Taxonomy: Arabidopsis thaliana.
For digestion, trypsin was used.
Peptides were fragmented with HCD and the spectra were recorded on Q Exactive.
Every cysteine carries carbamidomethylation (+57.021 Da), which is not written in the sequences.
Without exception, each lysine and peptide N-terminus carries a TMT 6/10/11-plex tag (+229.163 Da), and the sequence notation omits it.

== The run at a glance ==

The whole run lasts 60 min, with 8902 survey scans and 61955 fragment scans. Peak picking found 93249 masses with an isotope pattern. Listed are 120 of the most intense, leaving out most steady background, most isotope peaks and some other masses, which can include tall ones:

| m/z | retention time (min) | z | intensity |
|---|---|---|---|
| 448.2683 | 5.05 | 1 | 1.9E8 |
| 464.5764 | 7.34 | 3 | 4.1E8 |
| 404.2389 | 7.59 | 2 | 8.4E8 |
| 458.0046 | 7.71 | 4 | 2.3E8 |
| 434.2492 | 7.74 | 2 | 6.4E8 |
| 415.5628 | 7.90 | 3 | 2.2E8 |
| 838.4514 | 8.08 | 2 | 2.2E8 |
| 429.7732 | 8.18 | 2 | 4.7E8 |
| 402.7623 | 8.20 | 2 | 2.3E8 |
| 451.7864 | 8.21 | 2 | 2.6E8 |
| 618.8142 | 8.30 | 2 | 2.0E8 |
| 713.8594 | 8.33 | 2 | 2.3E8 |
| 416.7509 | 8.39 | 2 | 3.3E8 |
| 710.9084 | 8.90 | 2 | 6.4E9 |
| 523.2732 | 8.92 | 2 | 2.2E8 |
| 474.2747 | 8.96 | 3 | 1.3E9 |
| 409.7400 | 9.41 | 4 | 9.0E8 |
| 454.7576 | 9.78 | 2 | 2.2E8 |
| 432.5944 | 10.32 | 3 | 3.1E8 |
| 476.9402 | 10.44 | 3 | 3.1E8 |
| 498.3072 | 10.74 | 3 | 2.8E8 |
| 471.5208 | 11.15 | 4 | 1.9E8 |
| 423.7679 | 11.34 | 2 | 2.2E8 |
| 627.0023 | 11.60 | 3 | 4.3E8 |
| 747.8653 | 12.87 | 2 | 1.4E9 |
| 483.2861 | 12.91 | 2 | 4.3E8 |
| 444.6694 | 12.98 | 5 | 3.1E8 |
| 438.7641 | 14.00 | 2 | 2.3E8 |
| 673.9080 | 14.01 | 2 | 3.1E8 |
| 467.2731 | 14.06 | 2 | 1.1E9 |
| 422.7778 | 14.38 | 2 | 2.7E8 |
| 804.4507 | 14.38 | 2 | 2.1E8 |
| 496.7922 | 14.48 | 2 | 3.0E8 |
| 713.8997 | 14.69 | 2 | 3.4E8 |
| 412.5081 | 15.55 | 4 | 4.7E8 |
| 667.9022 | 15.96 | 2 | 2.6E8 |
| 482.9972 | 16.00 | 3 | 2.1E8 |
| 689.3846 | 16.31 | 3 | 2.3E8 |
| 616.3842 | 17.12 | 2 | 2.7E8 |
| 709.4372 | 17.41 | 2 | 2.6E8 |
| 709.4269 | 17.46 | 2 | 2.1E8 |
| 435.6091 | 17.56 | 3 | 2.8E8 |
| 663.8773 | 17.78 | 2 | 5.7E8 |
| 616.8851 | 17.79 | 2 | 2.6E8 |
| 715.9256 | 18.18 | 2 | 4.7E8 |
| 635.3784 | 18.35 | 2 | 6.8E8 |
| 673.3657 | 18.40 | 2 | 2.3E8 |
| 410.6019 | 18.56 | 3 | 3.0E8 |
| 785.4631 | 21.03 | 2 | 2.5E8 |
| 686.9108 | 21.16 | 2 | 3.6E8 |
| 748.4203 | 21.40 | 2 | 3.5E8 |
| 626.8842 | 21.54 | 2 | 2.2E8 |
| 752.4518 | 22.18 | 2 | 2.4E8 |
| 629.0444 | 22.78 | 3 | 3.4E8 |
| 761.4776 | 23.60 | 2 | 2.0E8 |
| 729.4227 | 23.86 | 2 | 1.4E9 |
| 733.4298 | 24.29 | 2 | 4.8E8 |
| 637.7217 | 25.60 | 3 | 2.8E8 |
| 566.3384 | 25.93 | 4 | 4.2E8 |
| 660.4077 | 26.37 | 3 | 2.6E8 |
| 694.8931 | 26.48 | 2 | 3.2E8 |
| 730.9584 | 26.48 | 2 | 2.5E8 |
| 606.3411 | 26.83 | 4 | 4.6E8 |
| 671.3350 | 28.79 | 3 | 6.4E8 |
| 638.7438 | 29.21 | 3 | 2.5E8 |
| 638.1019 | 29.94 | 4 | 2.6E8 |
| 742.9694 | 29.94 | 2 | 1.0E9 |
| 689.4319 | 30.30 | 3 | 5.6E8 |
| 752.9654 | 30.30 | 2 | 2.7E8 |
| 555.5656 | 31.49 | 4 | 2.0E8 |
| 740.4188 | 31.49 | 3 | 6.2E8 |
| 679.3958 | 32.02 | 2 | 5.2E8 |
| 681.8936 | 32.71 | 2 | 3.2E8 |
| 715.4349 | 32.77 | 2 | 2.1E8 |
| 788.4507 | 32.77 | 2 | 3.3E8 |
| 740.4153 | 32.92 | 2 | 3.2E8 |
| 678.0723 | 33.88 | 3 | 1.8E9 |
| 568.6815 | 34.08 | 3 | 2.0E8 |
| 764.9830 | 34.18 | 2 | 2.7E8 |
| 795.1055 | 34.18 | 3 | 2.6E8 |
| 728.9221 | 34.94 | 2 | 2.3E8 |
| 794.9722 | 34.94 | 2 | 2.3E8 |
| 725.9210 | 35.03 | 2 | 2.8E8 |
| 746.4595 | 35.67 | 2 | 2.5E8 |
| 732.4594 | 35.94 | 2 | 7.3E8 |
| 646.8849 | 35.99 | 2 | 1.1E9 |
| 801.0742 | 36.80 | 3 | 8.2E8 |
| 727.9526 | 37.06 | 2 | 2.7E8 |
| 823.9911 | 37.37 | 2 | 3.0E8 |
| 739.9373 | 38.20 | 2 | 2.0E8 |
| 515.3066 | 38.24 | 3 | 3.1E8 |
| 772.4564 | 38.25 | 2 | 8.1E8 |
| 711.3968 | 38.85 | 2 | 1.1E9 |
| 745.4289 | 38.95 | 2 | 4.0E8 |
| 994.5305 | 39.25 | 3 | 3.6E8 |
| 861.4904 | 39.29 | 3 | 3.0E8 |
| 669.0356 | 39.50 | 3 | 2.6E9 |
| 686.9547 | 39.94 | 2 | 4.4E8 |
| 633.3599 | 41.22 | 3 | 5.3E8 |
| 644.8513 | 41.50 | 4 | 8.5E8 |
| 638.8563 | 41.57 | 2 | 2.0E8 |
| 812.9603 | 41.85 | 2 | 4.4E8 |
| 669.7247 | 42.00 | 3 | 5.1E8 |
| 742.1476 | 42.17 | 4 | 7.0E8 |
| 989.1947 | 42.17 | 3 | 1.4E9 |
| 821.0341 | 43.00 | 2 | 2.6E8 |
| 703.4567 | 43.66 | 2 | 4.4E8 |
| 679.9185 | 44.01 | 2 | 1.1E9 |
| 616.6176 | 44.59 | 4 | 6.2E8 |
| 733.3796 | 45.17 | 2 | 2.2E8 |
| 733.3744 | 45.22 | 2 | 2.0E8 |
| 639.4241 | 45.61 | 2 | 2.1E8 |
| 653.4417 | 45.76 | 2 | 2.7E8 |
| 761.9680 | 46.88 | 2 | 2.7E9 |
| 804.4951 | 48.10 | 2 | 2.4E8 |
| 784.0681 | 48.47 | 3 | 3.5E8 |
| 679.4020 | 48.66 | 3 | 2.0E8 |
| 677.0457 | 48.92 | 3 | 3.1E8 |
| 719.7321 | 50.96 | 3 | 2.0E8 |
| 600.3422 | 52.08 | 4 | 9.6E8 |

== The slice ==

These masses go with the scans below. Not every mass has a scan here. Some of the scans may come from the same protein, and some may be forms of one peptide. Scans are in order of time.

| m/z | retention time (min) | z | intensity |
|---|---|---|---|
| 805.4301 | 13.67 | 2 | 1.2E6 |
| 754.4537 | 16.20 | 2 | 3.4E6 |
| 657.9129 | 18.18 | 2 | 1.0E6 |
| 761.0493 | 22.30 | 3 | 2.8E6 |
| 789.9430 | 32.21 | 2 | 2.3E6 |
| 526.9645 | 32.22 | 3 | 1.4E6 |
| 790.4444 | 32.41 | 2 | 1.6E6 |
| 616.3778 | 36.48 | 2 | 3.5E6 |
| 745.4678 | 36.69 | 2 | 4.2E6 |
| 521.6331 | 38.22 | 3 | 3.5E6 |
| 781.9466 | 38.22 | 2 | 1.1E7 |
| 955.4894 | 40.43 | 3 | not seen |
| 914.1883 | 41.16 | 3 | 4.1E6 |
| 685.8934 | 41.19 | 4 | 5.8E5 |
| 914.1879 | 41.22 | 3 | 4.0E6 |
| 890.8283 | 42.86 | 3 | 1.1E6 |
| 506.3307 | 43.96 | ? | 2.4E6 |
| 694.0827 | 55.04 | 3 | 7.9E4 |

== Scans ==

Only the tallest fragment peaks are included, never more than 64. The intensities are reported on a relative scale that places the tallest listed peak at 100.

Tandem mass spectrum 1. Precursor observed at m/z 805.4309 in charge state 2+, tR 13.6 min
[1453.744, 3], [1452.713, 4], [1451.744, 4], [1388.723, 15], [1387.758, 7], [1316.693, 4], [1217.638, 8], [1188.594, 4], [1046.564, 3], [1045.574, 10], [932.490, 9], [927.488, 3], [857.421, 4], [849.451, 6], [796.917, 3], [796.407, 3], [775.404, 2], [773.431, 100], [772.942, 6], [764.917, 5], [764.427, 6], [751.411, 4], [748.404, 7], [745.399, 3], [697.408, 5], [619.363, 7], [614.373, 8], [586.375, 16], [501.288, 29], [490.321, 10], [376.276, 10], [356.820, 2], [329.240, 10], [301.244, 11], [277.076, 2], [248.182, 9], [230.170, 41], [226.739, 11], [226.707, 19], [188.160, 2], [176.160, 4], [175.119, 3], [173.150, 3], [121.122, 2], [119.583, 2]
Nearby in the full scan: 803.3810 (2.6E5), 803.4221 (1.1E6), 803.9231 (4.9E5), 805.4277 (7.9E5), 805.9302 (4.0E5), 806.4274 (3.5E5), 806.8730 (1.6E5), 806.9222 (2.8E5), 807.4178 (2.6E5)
Fragment matches: 376.276 -> y1 +K; 490.321 -> y2 +N; 619.363 -> y3 +E; 748.404 -> y4 +E; 849.451 -> y5 +T; 329.240 -> b1 +V; 501.288 -> b3 +GD; 614.373 -> b4 +I; 932.490 -> y6-CH4SO; 1045.574 -> y7-CH4SO; 1217.638 -> y9-CH4SO; 697.408 -> b5-CH4SO; 927.488 -> b7-CH4SO; 301.244 -> a1; 586.375 -> a4; 773.431 -> precursor-CH4SO++; 796.917 -> precursor-NH3++; 230.170 -> tag ion; 1046.564 -> y7-CH4SO isotope
Candidate sequences:
* VGDIM[Oxidation]TEENK: strong

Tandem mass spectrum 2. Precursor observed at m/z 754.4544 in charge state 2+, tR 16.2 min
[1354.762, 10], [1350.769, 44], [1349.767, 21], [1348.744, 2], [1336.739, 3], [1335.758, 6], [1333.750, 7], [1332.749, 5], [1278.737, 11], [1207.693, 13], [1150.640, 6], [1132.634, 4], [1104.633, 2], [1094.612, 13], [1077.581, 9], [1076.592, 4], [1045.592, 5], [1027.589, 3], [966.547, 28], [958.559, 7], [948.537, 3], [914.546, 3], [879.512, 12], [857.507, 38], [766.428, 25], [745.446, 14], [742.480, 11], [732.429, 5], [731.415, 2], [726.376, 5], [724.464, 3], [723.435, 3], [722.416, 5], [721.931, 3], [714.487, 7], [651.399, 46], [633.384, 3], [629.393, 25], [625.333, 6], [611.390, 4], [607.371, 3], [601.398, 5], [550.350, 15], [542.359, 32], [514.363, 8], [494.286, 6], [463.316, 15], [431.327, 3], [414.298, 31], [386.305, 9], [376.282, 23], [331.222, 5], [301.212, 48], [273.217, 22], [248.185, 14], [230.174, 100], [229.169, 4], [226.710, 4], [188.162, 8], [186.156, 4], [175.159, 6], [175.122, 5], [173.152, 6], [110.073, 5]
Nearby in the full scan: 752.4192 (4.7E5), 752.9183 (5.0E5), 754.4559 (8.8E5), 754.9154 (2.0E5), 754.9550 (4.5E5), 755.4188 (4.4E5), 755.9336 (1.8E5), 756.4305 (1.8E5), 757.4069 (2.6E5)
Fragment matches: 376.282 -> y1 +K; 463.316 -> y2 +S; 550.350 -> y3 +S; 651.399 -> y4 +T; 766.428 -> y5 +D; 879.512 -> y6 +I; 966.547 -> y7 +S; 1094.612 -> y8 +Q; 1207.693 -> y9 +L; 301.212 -> b1 +A; 414.298 -> b2 +L; 542.359 -> b3 +Q; 629.393 -> b4 +S; 742.480 -> b5 +I; 857.507 -> b6 +D; 958.559 -> b7 +T; 1045.592 -> b8 +S; 1132.634 -> b9 +S; 633.384 -> y4-H2O; 948.537 -> y7-H2O; 1076.592 -> y8-H2O; 1077.581 -> y8-NH3; 724.464 -> b5-H2O; 1027.589 -> b8-H2O; 273.217 -> a1; 386.305 -> a2; 514.363 -> a3; 601.398 -> a4; 714.487 -> a5; 1104.633 -> a9; 745.446 -> precursor-H2O++; 230.174 -> tag ion
Candidate sequences:
* ALQSIDTSSK: very strong

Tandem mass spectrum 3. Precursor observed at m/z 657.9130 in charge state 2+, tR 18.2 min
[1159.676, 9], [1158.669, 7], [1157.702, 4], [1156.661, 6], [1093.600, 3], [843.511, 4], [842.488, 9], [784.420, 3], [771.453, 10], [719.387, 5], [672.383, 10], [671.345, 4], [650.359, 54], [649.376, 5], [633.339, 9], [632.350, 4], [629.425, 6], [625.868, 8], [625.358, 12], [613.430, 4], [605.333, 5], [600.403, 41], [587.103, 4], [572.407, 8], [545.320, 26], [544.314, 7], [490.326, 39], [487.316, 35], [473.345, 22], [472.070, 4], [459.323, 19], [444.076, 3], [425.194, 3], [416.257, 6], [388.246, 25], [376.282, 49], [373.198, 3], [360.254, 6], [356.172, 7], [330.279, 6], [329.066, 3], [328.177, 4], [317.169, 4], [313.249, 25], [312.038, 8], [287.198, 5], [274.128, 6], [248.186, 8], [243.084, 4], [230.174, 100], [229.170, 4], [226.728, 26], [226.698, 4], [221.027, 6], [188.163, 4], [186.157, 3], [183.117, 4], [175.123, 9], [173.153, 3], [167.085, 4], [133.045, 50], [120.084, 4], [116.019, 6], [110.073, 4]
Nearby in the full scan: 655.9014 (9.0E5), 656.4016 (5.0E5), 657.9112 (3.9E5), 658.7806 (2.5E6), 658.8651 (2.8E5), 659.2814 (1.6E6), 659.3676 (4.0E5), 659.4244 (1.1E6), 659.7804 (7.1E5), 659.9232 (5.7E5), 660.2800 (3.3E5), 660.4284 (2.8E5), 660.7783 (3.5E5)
Fragment matches: 376.282 -> y1 +K; 473.345 -> y2 +P; 416.257 -> b1 +W; 544.314 -> b2 +Q; 672.383 -> b3 +Q; 771.453 -> b4 +V; 842.488 -> b5 +A; 230.174 -> tag ion
Candidate sequences:
* WQQVAPK: strong

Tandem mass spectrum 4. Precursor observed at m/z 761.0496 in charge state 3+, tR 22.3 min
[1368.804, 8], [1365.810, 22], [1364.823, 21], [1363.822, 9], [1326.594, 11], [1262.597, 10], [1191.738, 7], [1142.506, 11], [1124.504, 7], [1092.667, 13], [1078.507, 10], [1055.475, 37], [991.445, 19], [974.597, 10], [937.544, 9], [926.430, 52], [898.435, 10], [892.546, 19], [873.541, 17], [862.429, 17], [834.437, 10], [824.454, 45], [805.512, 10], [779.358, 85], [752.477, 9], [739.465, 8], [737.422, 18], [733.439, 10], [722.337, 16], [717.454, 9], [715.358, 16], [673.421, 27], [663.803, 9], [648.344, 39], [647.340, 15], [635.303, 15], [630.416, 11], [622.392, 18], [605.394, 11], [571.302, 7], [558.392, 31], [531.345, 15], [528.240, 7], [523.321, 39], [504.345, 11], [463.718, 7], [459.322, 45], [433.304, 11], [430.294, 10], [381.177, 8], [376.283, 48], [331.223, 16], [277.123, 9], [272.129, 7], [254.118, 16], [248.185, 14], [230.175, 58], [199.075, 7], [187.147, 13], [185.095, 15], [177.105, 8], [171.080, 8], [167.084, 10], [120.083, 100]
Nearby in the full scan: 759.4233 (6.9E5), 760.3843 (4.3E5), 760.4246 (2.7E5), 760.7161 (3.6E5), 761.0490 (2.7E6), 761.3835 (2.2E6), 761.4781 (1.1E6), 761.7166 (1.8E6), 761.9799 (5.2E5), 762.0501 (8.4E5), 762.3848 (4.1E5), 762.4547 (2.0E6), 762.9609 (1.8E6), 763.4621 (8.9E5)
Fragment matches: 376.283 -> y1 +K; 523.321 -> y2 +M[Oxidation]; 622.392 -> y3 +V; 737.422 -> y4 +D; 824.454 -> y5 +S; 937.544 -> y6 +I; 635.303 -> b3 +M[Oxidation]EE; 722.337 -> b4 +S; 779.358 -> b5 +G; 926.430 -> b6 +F; 1055.475 -> b7 +E; 1142.506 -> b8 +S; 459.322 -> y2-CH4SO; 558.392 -> y3-CH4SO; 673.421 -> y4-CH4SO; 873.541 -> y6-CH4SO; 974.597 -> y7-CH4SO; 571.302 -> b3-CH4SO; 715.358 -> b5-CH4SO; 862.429 -> b6-CH4SO; 1078.507 -> b8-CH4SO; 1124.504 -> b8-H2O; 1326.594 -> b10-H2O; 898.435 -> a6; 277.123 -> internal FE; 120.083 -> immonium F; 230.175 -> tag ion
Candidate sequences:
* M[Oxidation]EESGFESTTISDVM[Oxidation]K: very strong
Further peaks fit a co-eluting peptide: TVTVSSLTAGK/2 at m/z 761.48, with 430.294 -> b2; 433.304 -> y2; 504.345 -> y3; 531.345 -> b3; 605.394 -> y4; 630.416 -> b4; 717.454 -> b5; 805.512 -> y6; 892.546 -> y7; 1092.667 -> y9; 1191.738 -> y10

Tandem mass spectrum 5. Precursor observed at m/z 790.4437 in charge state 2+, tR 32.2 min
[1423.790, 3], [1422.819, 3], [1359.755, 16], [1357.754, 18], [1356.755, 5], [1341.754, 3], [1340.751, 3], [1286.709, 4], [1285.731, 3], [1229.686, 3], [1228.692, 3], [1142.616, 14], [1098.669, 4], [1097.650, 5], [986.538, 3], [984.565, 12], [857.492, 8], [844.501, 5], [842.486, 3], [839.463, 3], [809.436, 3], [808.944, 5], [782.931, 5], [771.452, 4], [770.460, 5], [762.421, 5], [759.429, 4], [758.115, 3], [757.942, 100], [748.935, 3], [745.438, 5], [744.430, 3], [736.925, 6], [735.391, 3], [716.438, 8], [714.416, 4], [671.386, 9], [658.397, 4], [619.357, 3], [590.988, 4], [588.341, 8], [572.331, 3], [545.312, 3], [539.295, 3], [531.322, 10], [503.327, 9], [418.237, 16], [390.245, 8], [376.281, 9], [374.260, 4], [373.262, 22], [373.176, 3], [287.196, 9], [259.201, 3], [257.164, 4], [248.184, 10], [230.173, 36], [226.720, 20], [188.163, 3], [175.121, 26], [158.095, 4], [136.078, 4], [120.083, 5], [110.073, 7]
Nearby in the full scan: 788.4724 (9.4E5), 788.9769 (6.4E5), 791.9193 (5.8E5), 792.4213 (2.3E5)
Fragment matches: 175.121 -> y1 +R; 373.262 -> y3 +VV; 545.312 -> y5 +GD; 658.397 -> y6 +I; 745.438 -> y7 +S; 844.501 -> y8 +V; 287.196 -> b1 +G; 418.237 -> b2 +M; 531.322 -> b3 +I; 588.341 -> b4 +G; 735.391 -> b5 +M[Oxidation]; 158.095 -> y1-NH3; 257.164 -> y2-NH3; 984.565 -> y10-CH4SO; 1097.650 -> y11-CH4SO; 1228.692 -> y12-CH4SO; 671.386 -> b5-CH4SO; 770.460 -> b6-CH4SO; 857.492 -> b7-CH4SO; 1142.616 -> b10-CH4SO; 1340.751 -> b12-CH4SO; 259.201 -> a1; 390.245 -> a2; 503.327 -> a3; 757.942 -> precursor-CH4SO++; 373.176 -> internal SIGD; 230.173 -> tag ion; 374.260 -> y3 isotope; 771.452 -> b6-CH4SO isotope; 1098.669 -> y11-CH4SO isotope; 1229.686 -> y12-CH4SO isotope; 1341.754 -> b12-CH4SO isotope
Candidate sequences:
* GMIGM[Oxidation]VSIGDVVR at M+1: very strong

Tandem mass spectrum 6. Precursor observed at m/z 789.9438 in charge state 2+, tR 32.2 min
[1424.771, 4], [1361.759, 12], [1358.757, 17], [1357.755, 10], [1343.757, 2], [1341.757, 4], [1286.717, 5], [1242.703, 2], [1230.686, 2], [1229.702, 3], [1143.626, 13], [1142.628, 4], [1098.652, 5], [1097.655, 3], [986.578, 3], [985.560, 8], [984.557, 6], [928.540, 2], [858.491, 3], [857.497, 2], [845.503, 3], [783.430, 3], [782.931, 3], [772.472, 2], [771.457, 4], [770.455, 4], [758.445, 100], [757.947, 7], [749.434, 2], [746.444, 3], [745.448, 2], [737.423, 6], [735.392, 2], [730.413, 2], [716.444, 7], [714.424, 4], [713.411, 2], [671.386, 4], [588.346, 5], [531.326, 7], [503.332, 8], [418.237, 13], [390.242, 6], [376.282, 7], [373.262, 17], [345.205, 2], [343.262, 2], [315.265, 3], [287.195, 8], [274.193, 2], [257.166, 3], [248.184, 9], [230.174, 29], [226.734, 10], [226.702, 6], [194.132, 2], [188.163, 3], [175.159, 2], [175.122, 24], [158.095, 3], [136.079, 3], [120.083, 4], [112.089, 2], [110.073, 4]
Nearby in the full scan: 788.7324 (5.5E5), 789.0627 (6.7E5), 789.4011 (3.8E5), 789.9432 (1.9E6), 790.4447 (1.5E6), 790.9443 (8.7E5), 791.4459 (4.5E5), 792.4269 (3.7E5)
Fragment matches: 175.122 -> y1 +R; 274.193 -> y2 +V; 373.262 -> y3 +V; 287.195 -> b1 +G; 418.237 -> b2 +M; 531.326 -> b3 +I; 588.346 -> b4 +G; 735.392 -> b5 +M[Oxidation]; 158.095 -> y1-NH3; 257.166 -> y2-NH3; 984.557 -> y10-CH4SO; 1097.655 -> y11-CH4SO; 1143.626 -> y11-H2O; 671.386 -> b5-CH4SO; 770.455 -> b6-CH4SO; 857.497 -> b7-CH4SO; 1142.628 -> b10-CH4SO; 390.242 -> a2; 503.332 -> a3; 757.947 -> precursor-CH4SO++; 112.089 -> immonium R-NH3; 230.174 -> tag ion
Candidate sequences:
* GMIGM[Oxidation]VSIGDVVR: very strong

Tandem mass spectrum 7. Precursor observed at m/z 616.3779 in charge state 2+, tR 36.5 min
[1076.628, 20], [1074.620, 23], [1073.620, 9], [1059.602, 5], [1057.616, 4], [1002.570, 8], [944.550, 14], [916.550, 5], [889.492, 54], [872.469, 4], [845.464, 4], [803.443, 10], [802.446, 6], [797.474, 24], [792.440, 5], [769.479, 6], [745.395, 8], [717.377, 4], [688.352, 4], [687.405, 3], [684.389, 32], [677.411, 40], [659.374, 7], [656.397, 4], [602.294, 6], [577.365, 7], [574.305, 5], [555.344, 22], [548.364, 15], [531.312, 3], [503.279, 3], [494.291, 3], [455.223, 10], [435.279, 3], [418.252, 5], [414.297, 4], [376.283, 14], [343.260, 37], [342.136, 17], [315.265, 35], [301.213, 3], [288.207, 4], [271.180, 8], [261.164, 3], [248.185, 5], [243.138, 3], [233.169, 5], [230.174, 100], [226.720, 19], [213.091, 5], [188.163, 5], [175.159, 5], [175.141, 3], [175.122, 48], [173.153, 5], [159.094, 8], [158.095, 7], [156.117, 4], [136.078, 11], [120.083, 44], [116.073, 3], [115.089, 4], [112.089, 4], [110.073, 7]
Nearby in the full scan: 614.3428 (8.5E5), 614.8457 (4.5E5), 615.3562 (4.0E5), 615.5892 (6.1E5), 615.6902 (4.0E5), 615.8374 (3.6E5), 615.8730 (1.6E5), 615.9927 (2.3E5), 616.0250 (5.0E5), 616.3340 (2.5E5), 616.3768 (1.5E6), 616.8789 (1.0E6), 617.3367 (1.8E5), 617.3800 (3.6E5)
Fragment matches: 175.122 -> y1 +R; 288.207 -> y2 +I; 435.279 -> y3 +F; 548.364 -> y4 +L; 677.411 -> y5 +E; 792.440 -> y6 +D; 889.492 -> y7 +P; 343.260 -> b1 +L; 555.344 -> b3 +PD; 684.389 -> b4 +E; 797.474 -> b5 +L; 944.550 -> b6 +F; 158.095 -> y1-NH3; 271.180 -> y2-NH3; 418.252 -> y3-NH3; 872.469 -> y7-NH3; 315.265 -> a1; 656.397 -> a4; 769.479 -> a5; 916.550 -> a6; 213.091 -> internal PD; 233.169 -> internal LF-CO; 243.138 -> internal EL; 261.164 -> internal LF; 342.136 -> internal PDE; 455.223 -> internal PDEL; 602.294 -> internal PDELF; 112.089 -> immonium R-NH3; 120.083 -> immonium F; 230.174 -> tag ion
Candidate sequences:
* LPDELFIR: very strong

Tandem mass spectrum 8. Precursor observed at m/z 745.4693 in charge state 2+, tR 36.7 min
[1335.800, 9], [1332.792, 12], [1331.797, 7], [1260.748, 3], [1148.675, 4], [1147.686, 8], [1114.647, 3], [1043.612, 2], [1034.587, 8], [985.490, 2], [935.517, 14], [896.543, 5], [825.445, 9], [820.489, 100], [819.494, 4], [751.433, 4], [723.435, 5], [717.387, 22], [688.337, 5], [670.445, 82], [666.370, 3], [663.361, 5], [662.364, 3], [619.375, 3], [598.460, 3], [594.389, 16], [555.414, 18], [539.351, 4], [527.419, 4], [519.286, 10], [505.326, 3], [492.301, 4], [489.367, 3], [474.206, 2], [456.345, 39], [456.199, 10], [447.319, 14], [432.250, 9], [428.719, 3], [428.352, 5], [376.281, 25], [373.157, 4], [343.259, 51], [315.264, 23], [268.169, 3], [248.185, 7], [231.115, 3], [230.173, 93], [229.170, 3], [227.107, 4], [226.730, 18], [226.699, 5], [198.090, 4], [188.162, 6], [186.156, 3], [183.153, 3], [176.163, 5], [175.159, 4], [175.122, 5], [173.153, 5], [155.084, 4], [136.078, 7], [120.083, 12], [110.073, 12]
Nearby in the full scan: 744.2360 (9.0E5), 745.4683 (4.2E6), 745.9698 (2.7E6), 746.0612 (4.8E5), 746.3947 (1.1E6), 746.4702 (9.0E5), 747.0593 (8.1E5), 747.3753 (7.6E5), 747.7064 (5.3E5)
Fragment matches: 376.281 -> y1 +K; 447.319 -> y2 +A; 594.389 -> y3 +F; 723.435 -> y4 +E; 820.489 -> y5 +P; 935.517 -> y6 +D; 1034.587 -> y7 +V; 343.259 -> b1 +L; 456.345 -> b2 +L; 555.414 -> b3 +V; 670.445 -> b4 +D; 896.543 -> b6 +PE; 1043.612 -> b7 +F; 1114.647 -> b8 +A; 315.264 -> a1; 428.352 -> a2; 527.419 -> a3; 227.107 -> internal PE; 120.083 -> immonium F; 230.173 -> tag ion
Candidate sequences:
* LLVDPEFAK: very strong

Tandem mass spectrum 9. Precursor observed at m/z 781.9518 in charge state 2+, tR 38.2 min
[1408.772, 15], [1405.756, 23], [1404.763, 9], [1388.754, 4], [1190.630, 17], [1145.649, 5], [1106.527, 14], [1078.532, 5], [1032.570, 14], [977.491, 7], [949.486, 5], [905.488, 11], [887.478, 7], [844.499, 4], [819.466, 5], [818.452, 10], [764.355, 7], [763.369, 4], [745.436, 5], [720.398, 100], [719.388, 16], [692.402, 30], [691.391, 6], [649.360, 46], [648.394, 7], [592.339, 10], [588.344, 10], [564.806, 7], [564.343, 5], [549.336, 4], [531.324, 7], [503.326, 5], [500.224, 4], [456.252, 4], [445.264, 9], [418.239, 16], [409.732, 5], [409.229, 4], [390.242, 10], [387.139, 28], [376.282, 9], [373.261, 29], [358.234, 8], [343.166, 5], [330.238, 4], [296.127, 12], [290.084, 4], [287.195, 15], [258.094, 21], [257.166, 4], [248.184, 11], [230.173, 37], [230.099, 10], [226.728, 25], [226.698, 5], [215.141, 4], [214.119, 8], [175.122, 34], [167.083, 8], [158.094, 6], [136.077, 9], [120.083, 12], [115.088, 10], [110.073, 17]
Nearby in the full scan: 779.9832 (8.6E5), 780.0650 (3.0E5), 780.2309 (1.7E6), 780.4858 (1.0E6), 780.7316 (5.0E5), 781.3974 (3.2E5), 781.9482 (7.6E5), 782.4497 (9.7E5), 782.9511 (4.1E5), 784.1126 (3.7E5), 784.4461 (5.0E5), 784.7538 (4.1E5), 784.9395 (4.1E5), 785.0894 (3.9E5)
Relative to scan 6, the neutral mass is about 15.98 Da lighter. The peaks in common include that scan's b1, b2, b3, b4, y1 and y3.
Fragment matches: 175.122 -> y1 +R; 373.261 -> y3 +VV; 745.436 -> y7; 844.499 -> y8 +V; 1032.570 -> y10 +GM; 1145.649 -> y11 +I; 287.195 -> b1 +G; 418.239 -> b2 +M; 531.324 -> b3 +I; 588.344 -> b4 +G; 719.388 -> b5 +M; 818.452 -> b6 +V; 905.488 -> b7 +S; 1190.630 -> b10 +IGD; 1388.754 -> b12 +VV; 158.094 -> y1-NH3; 257.166 -> y2-NH3; 887.478 -> b7-H2O; 390.242 -> a2; 503.326 -> a3; 691.391 -> a5; 230.173 -> tag ion; 819.466 -> b6 isotope
Candidate sequences:
* GMIGMVSIGDVVR: very strong

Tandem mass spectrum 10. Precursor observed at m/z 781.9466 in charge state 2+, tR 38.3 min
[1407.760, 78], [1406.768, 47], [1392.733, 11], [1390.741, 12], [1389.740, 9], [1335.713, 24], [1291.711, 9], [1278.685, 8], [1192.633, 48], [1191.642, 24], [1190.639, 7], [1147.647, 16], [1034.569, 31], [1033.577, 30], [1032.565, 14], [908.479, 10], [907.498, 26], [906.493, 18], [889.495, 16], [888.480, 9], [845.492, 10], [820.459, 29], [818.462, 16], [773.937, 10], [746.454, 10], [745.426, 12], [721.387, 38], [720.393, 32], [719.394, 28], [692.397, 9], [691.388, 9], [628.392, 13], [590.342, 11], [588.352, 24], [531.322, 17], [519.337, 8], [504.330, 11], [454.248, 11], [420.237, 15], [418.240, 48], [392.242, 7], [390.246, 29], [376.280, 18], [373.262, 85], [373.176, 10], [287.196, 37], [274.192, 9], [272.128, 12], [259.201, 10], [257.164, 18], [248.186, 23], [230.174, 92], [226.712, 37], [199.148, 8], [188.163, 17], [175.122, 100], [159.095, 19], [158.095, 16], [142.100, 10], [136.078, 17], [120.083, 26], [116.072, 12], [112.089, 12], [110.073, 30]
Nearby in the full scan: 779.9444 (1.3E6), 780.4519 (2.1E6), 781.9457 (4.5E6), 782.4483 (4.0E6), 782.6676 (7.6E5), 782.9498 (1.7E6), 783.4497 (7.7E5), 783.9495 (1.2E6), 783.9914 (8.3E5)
The same precursor as scan 9 and at about the same time. Recurring here: scan 9's b4, b5, b6, b10, y1, y3, y7 and y10.
Fragment matches: 175.122 -> y1 +R; 274.192 -> y2 +V; 373.262 -> y3 +V; 745.426 -> y7; 1032.565 -> y10 +GMV; 287.196 -> b1 +G; 418.240 -> b2 +M; 531.322 -> b3 +I; 588.352 -> b4 +G; 719.394 -> b5 +M; 818.462 -> b6 +V; 1190.639 -> b10; 158.095 -> y1-NH3; 257.164 -> y2-NH3; 259.201 -> a1; 390.246 -> a2; 691.388 -> a5; 272.128 -> internal GDV; 373.176 -> internal SIGD; 112.089 -> immonium R-NH3; 230.174 -> tag ion
Candidate sequences:
* GMIGMVSIGDVVR: very strong

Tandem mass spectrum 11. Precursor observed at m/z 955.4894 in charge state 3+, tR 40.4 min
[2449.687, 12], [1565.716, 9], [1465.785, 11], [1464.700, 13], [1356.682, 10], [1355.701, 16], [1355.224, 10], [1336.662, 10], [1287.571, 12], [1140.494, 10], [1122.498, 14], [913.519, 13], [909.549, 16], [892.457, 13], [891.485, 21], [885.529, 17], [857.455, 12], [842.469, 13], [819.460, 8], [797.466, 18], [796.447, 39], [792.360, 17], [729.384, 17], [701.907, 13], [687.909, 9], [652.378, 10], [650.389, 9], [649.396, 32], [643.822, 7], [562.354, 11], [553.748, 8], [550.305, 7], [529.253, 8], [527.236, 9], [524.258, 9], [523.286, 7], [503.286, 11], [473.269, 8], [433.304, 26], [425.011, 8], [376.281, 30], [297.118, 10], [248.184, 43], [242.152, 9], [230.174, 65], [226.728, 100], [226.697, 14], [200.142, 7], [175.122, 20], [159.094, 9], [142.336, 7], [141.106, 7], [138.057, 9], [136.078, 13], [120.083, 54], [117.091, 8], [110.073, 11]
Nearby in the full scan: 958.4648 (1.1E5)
Fragment matches: 376.281 -> y1 +K; 433.304 -> y2 +G; 562.354 -> y3 +E; 649.396 -> y4 +S; 796.447 -> y5 +F; 909.549 -> y6 +L; 1336.662 -> y10; 473.269 -> b2 +EN; 792.360 -> b5 +M[Oxidation]GD; 1140.494 -> b8 +NFS; 1287.571 -> b9 +F; 891.485 -> y6-H2O; 503.286 -> y7-H2O++; 1122.498 -> b8-H2O; 1464.700 -> b11-CH4SO; 120.083 -> immonium F; 230.174 -> tag ion; 650.389 -> y4 isotope
Candidate sequences:
* ENM[Oxidation]GDNFSFLQQGQNLFSEGK: very strong

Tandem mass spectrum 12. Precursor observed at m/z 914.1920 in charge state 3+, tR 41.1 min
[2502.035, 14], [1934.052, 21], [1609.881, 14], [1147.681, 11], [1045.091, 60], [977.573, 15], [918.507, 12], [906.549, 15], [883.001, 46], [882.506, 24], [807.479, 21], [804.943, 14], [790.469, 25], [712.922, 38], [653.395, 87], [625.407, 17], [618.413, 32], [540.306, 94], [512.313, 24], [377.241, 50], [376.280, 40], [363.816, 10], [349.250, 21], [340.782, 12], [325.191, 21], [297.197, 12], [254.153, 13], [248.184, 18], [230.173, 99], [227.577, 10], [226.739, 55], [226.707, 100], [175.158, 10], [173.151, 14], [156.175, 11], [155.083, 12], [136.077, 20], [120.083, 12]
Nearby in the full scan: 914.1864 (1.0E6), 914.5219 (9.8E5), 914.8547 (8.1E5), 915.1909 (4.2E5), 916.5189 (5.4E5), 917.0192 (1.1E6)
Fragment matches: 376.280 -> y1 +K; 618.413 -> y3 +EL; 790.469 -> y5 +GD; 1147.681 -> y6 +K; 882.506 -> y11++; 1934.052 -> y13 +VA; 377.241 -> b1 +F; 540.306 -> b2 +Y; 653.395 -> b3 +L; 807.479 -> b5 +PG; 906.549 -> b6 +V; 977.573 -> b7 +A; 349.250 -> a1; 512.313 -> a2; 625.407 -> a3; 155.083 -> internal PG; 254.153 -> internal PGV; 325.191 -> internal PGVA; 120.083 -> immonium F; 136.077 -> immonium Y; 230.173 -> tag ion; 883.001 -> y11++ isotope
Candidate sequences:
* FYLPGVAPQDFEKGDELK: very strong

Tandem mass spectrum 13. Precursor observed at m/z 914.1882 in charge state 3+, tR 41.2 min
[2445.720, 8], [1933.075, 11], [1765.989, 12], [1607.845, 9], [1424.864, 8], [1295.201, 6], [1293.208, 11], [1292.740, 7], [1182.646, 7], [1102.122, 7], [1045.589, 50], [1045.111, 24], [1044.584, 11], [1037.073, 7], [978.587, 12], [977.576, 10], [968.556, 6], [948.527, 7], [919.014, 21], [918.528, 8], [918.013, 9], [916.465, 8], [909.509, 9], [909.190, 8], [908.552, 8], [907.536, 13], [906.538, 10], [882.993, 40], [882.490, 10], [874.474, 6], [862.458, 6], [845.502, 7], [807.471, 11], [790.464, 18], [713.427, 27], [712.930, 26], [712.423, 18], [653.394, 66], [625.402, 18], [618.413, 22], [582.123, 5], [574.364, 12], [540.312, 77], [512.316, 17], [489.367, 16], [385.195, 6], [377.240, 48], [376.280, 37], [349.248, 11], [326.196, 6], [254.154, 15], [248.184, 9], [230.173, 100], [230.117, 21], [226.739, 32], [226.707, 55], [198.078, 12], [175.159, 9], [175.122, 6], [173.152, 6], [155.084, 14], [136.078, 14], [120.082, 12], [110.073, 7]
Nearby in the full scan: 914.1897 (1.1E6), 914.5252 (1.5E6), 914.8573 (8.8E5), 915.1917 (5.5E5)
The same precursor as scan 12 and at about the same time. Shared peaks include scan 12's b3, b5, b6, b7, y1, y3, y5 and y11++.
Fragment matches: 376.280 -> y1 +K; 489.367 -> y2 +L; 618.413 -> y3 +E; 790.464 -> y5 +GD; 574.364 -> y6++ +K; 712.423 -> y8++ +FE; 882.490 -> y11++ +PQD; 918.013 -> y12++ +A; 1044.584 -> y15++ +PGV; 377.240 -> b1 +F; 540.312 -> b2 +Y; 653.394 -> b3 +L; 807.471 -> b5 +PG; 906.538 -> b6 +V; 977.576 -> b7 +A; 909.509 -> y12-NH3++; 1933.075 -> b13-H2O; 349.248 -> a1; 512.316 -> a2; 625.402 -> a3; 155.084 -> internal PG; 254.154 -> internal PGV; 120.082 -> immonium F; 136.078 -> immonium Y; 230.173 -> tag ion; 712.930 -> y8++ isotope; 713.427 -> y8++ 2nd isotope; 918.528 -> y12++ isotope; 978.587 -> b7 isotope
Candidate sequences:
* FYLPGVAPQDFEKGDELK: very strong

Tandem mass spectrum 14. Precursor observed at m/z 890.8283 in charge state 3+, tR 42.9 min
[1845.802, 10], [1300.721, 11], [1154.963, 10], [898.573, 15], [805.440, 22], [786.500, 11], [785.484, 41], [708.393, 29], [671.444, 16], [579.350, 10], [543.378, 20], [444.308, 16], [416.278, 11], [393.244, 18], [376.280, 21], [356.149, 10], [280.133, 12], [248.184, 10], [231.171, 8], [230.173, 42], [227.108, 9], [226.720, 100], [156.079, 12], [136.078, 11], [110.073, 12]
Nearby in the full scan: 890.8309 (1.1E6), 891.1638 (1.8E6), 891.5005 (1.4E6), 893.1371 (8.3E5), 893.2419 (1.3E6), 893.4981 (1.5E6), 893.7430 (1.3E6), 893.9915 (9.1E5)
Fragment matches: 156.079 -> y1 +H; 444.308 -> b2 +TL; 543.378 -> b3 +V; 671.444 -> b4 +Q; 785.484 -> b5 +N; 898.573 -> b6 +L; 356.149 -> internal PEE; 110.073 -> immonium H; 230.173 -> tag ion; 786.500 -> b5 isotope
Candidate sequences:
* TLVQNLLDSSAPEELPNHLTLH: strong

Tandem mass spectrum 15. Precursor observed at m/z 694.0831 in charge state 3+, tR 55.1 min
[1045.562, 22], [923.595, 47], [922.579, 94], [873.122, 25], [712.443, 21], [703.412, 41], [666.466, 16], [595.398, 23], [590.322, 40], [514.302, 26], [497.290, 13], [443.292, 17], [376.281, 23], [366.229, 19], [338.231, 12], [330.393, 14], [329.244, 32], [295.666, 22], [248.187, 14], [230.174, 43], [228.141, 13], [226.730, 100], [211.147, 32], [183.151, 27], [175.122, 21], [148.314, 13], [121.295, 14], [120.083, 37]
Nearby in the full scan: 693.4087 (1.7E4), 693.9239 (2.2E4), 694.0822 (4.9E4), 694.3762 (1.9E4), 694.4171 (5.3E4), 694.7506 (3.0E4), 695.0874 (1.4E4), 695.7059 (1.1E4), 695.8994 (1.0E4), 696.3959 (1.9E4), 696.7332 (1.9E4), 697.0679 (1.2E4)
Fragment matches: 175.122 -> y1 +R; 514.302 -> y4 +PIE; 712.443 -> y6 +VV; 922.579 -> y8 +PL; 329.244 -> b1 +V; 443.292 -> b2 +N; 590.322 -> b3 +M[Oxidation]; 703.412 -> b4 +I; 1045.562 -> b7 +LDN; 497.290 -> y4-NH3; 230.174 -> tag ion; 923.595 -> y8 isotope
Candidate sequences:
* VNM[Oxidation]ILDNLPLVVPIER: very strong

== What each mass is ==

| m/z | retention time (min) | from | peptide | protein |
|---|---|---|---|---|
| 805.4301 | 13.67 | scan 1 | VGDIM[Oxidation]TEENK | chorismate mutase (A0A7G2FDR8) |
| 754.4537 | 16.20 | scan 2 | ALQSIDTSSK | 16S rRNA processing protein RimM family (A0A5S9YCN4) |
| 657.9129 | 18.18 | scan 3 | WQQVAPK | At1g30700 |
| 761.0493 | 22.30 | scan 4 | M[Oxidation]EESGFESTTISDVM[Oxidation]K | chorismate mutase (A0A7G2FDR8) |
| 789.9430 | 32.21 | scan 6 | GMIGM[Oxidation]VSIGDVVR | chorismate mutase (A0A7G2FDR8) |
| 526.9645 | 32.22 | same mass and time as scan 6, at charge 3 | GMIGM[Oxidation]VSIGDVVR | chorismate mutase (A0A7G2FDR8) |
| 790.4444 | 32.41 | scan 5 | GMIGM[Oxidation]VSIGDVVR at M+1 | chorismate mutase (A0A7G2FDR8) |
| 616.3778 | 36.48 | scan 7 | LPDELFIR | At1g30700 |
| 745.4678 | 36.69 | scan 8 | LLVDPEFAK | PGD2 |
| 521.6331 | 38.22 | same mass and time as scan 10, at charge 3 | GMIGMVSIGDVVR | chorismate mutase (A0A7G2FDR8) |
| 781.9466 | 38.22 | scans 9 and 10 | GMIGMVSIGDVVR | chorismate mutase (A0A7G2FDR8) |
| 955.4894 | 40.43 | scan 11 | ENM[Oxidation]GDNFSFLQQGQNLFSEGK | 16S rRNA processing protein RimM family (A0A5S9YCN4) |
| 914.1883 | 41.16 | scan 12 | FYLPGVAPQDFEKGDELK | chorismate mutase (A0A7G2FDR8) (or a close relative) |
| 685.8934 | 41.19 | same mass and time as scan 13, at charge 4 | FYLPGVAPQDFEKGDELK | chorismate mutase (A0A7G2FDR8) (or a close relative) |
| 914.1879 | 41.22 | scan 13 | FYLPGVAPQDFEKGDELK | chorismate mutase (A0A7G2FDR8) (or a close relative) |
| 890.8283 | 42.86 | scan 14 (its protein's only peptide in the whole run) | TLVQNLLDSSAPEELPNHLTLH | rps4 (rests on one peptide) |
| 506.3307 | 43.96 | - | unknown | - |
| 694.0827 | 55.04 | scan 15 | VNM[Oxidation]ILDNLPLVVPIER | chorismate mutase (A0A7G2FDR8) (or a close relative) |

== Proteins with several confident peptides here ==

- Scans 1, 4, 5, 6, 9, 10, 12, 13 and 15: 5 peptides of chorismate mutase (AT9943_LOCUS18837, A0A7G2FDR8). These scans cover residues 327-342, 412-421, 453-465, 519-536 and 621-636 of its 1133 residues. 2 of the peptides could also come from a close relative.
- Scans 2 and 11: 2 peptides of 16S rRNA processing protein RimM family (C24_LOCUS24707, A0A5S9YCN4). These scans cover residues 337-346 and 380-400 of its 695 residues.
- Scans 3 and 7: 2 peptides of Berberine bridge enzyme-like 8 (At1g30700, Q9SA85). These scans cover residues 271-285 of its 527 residues.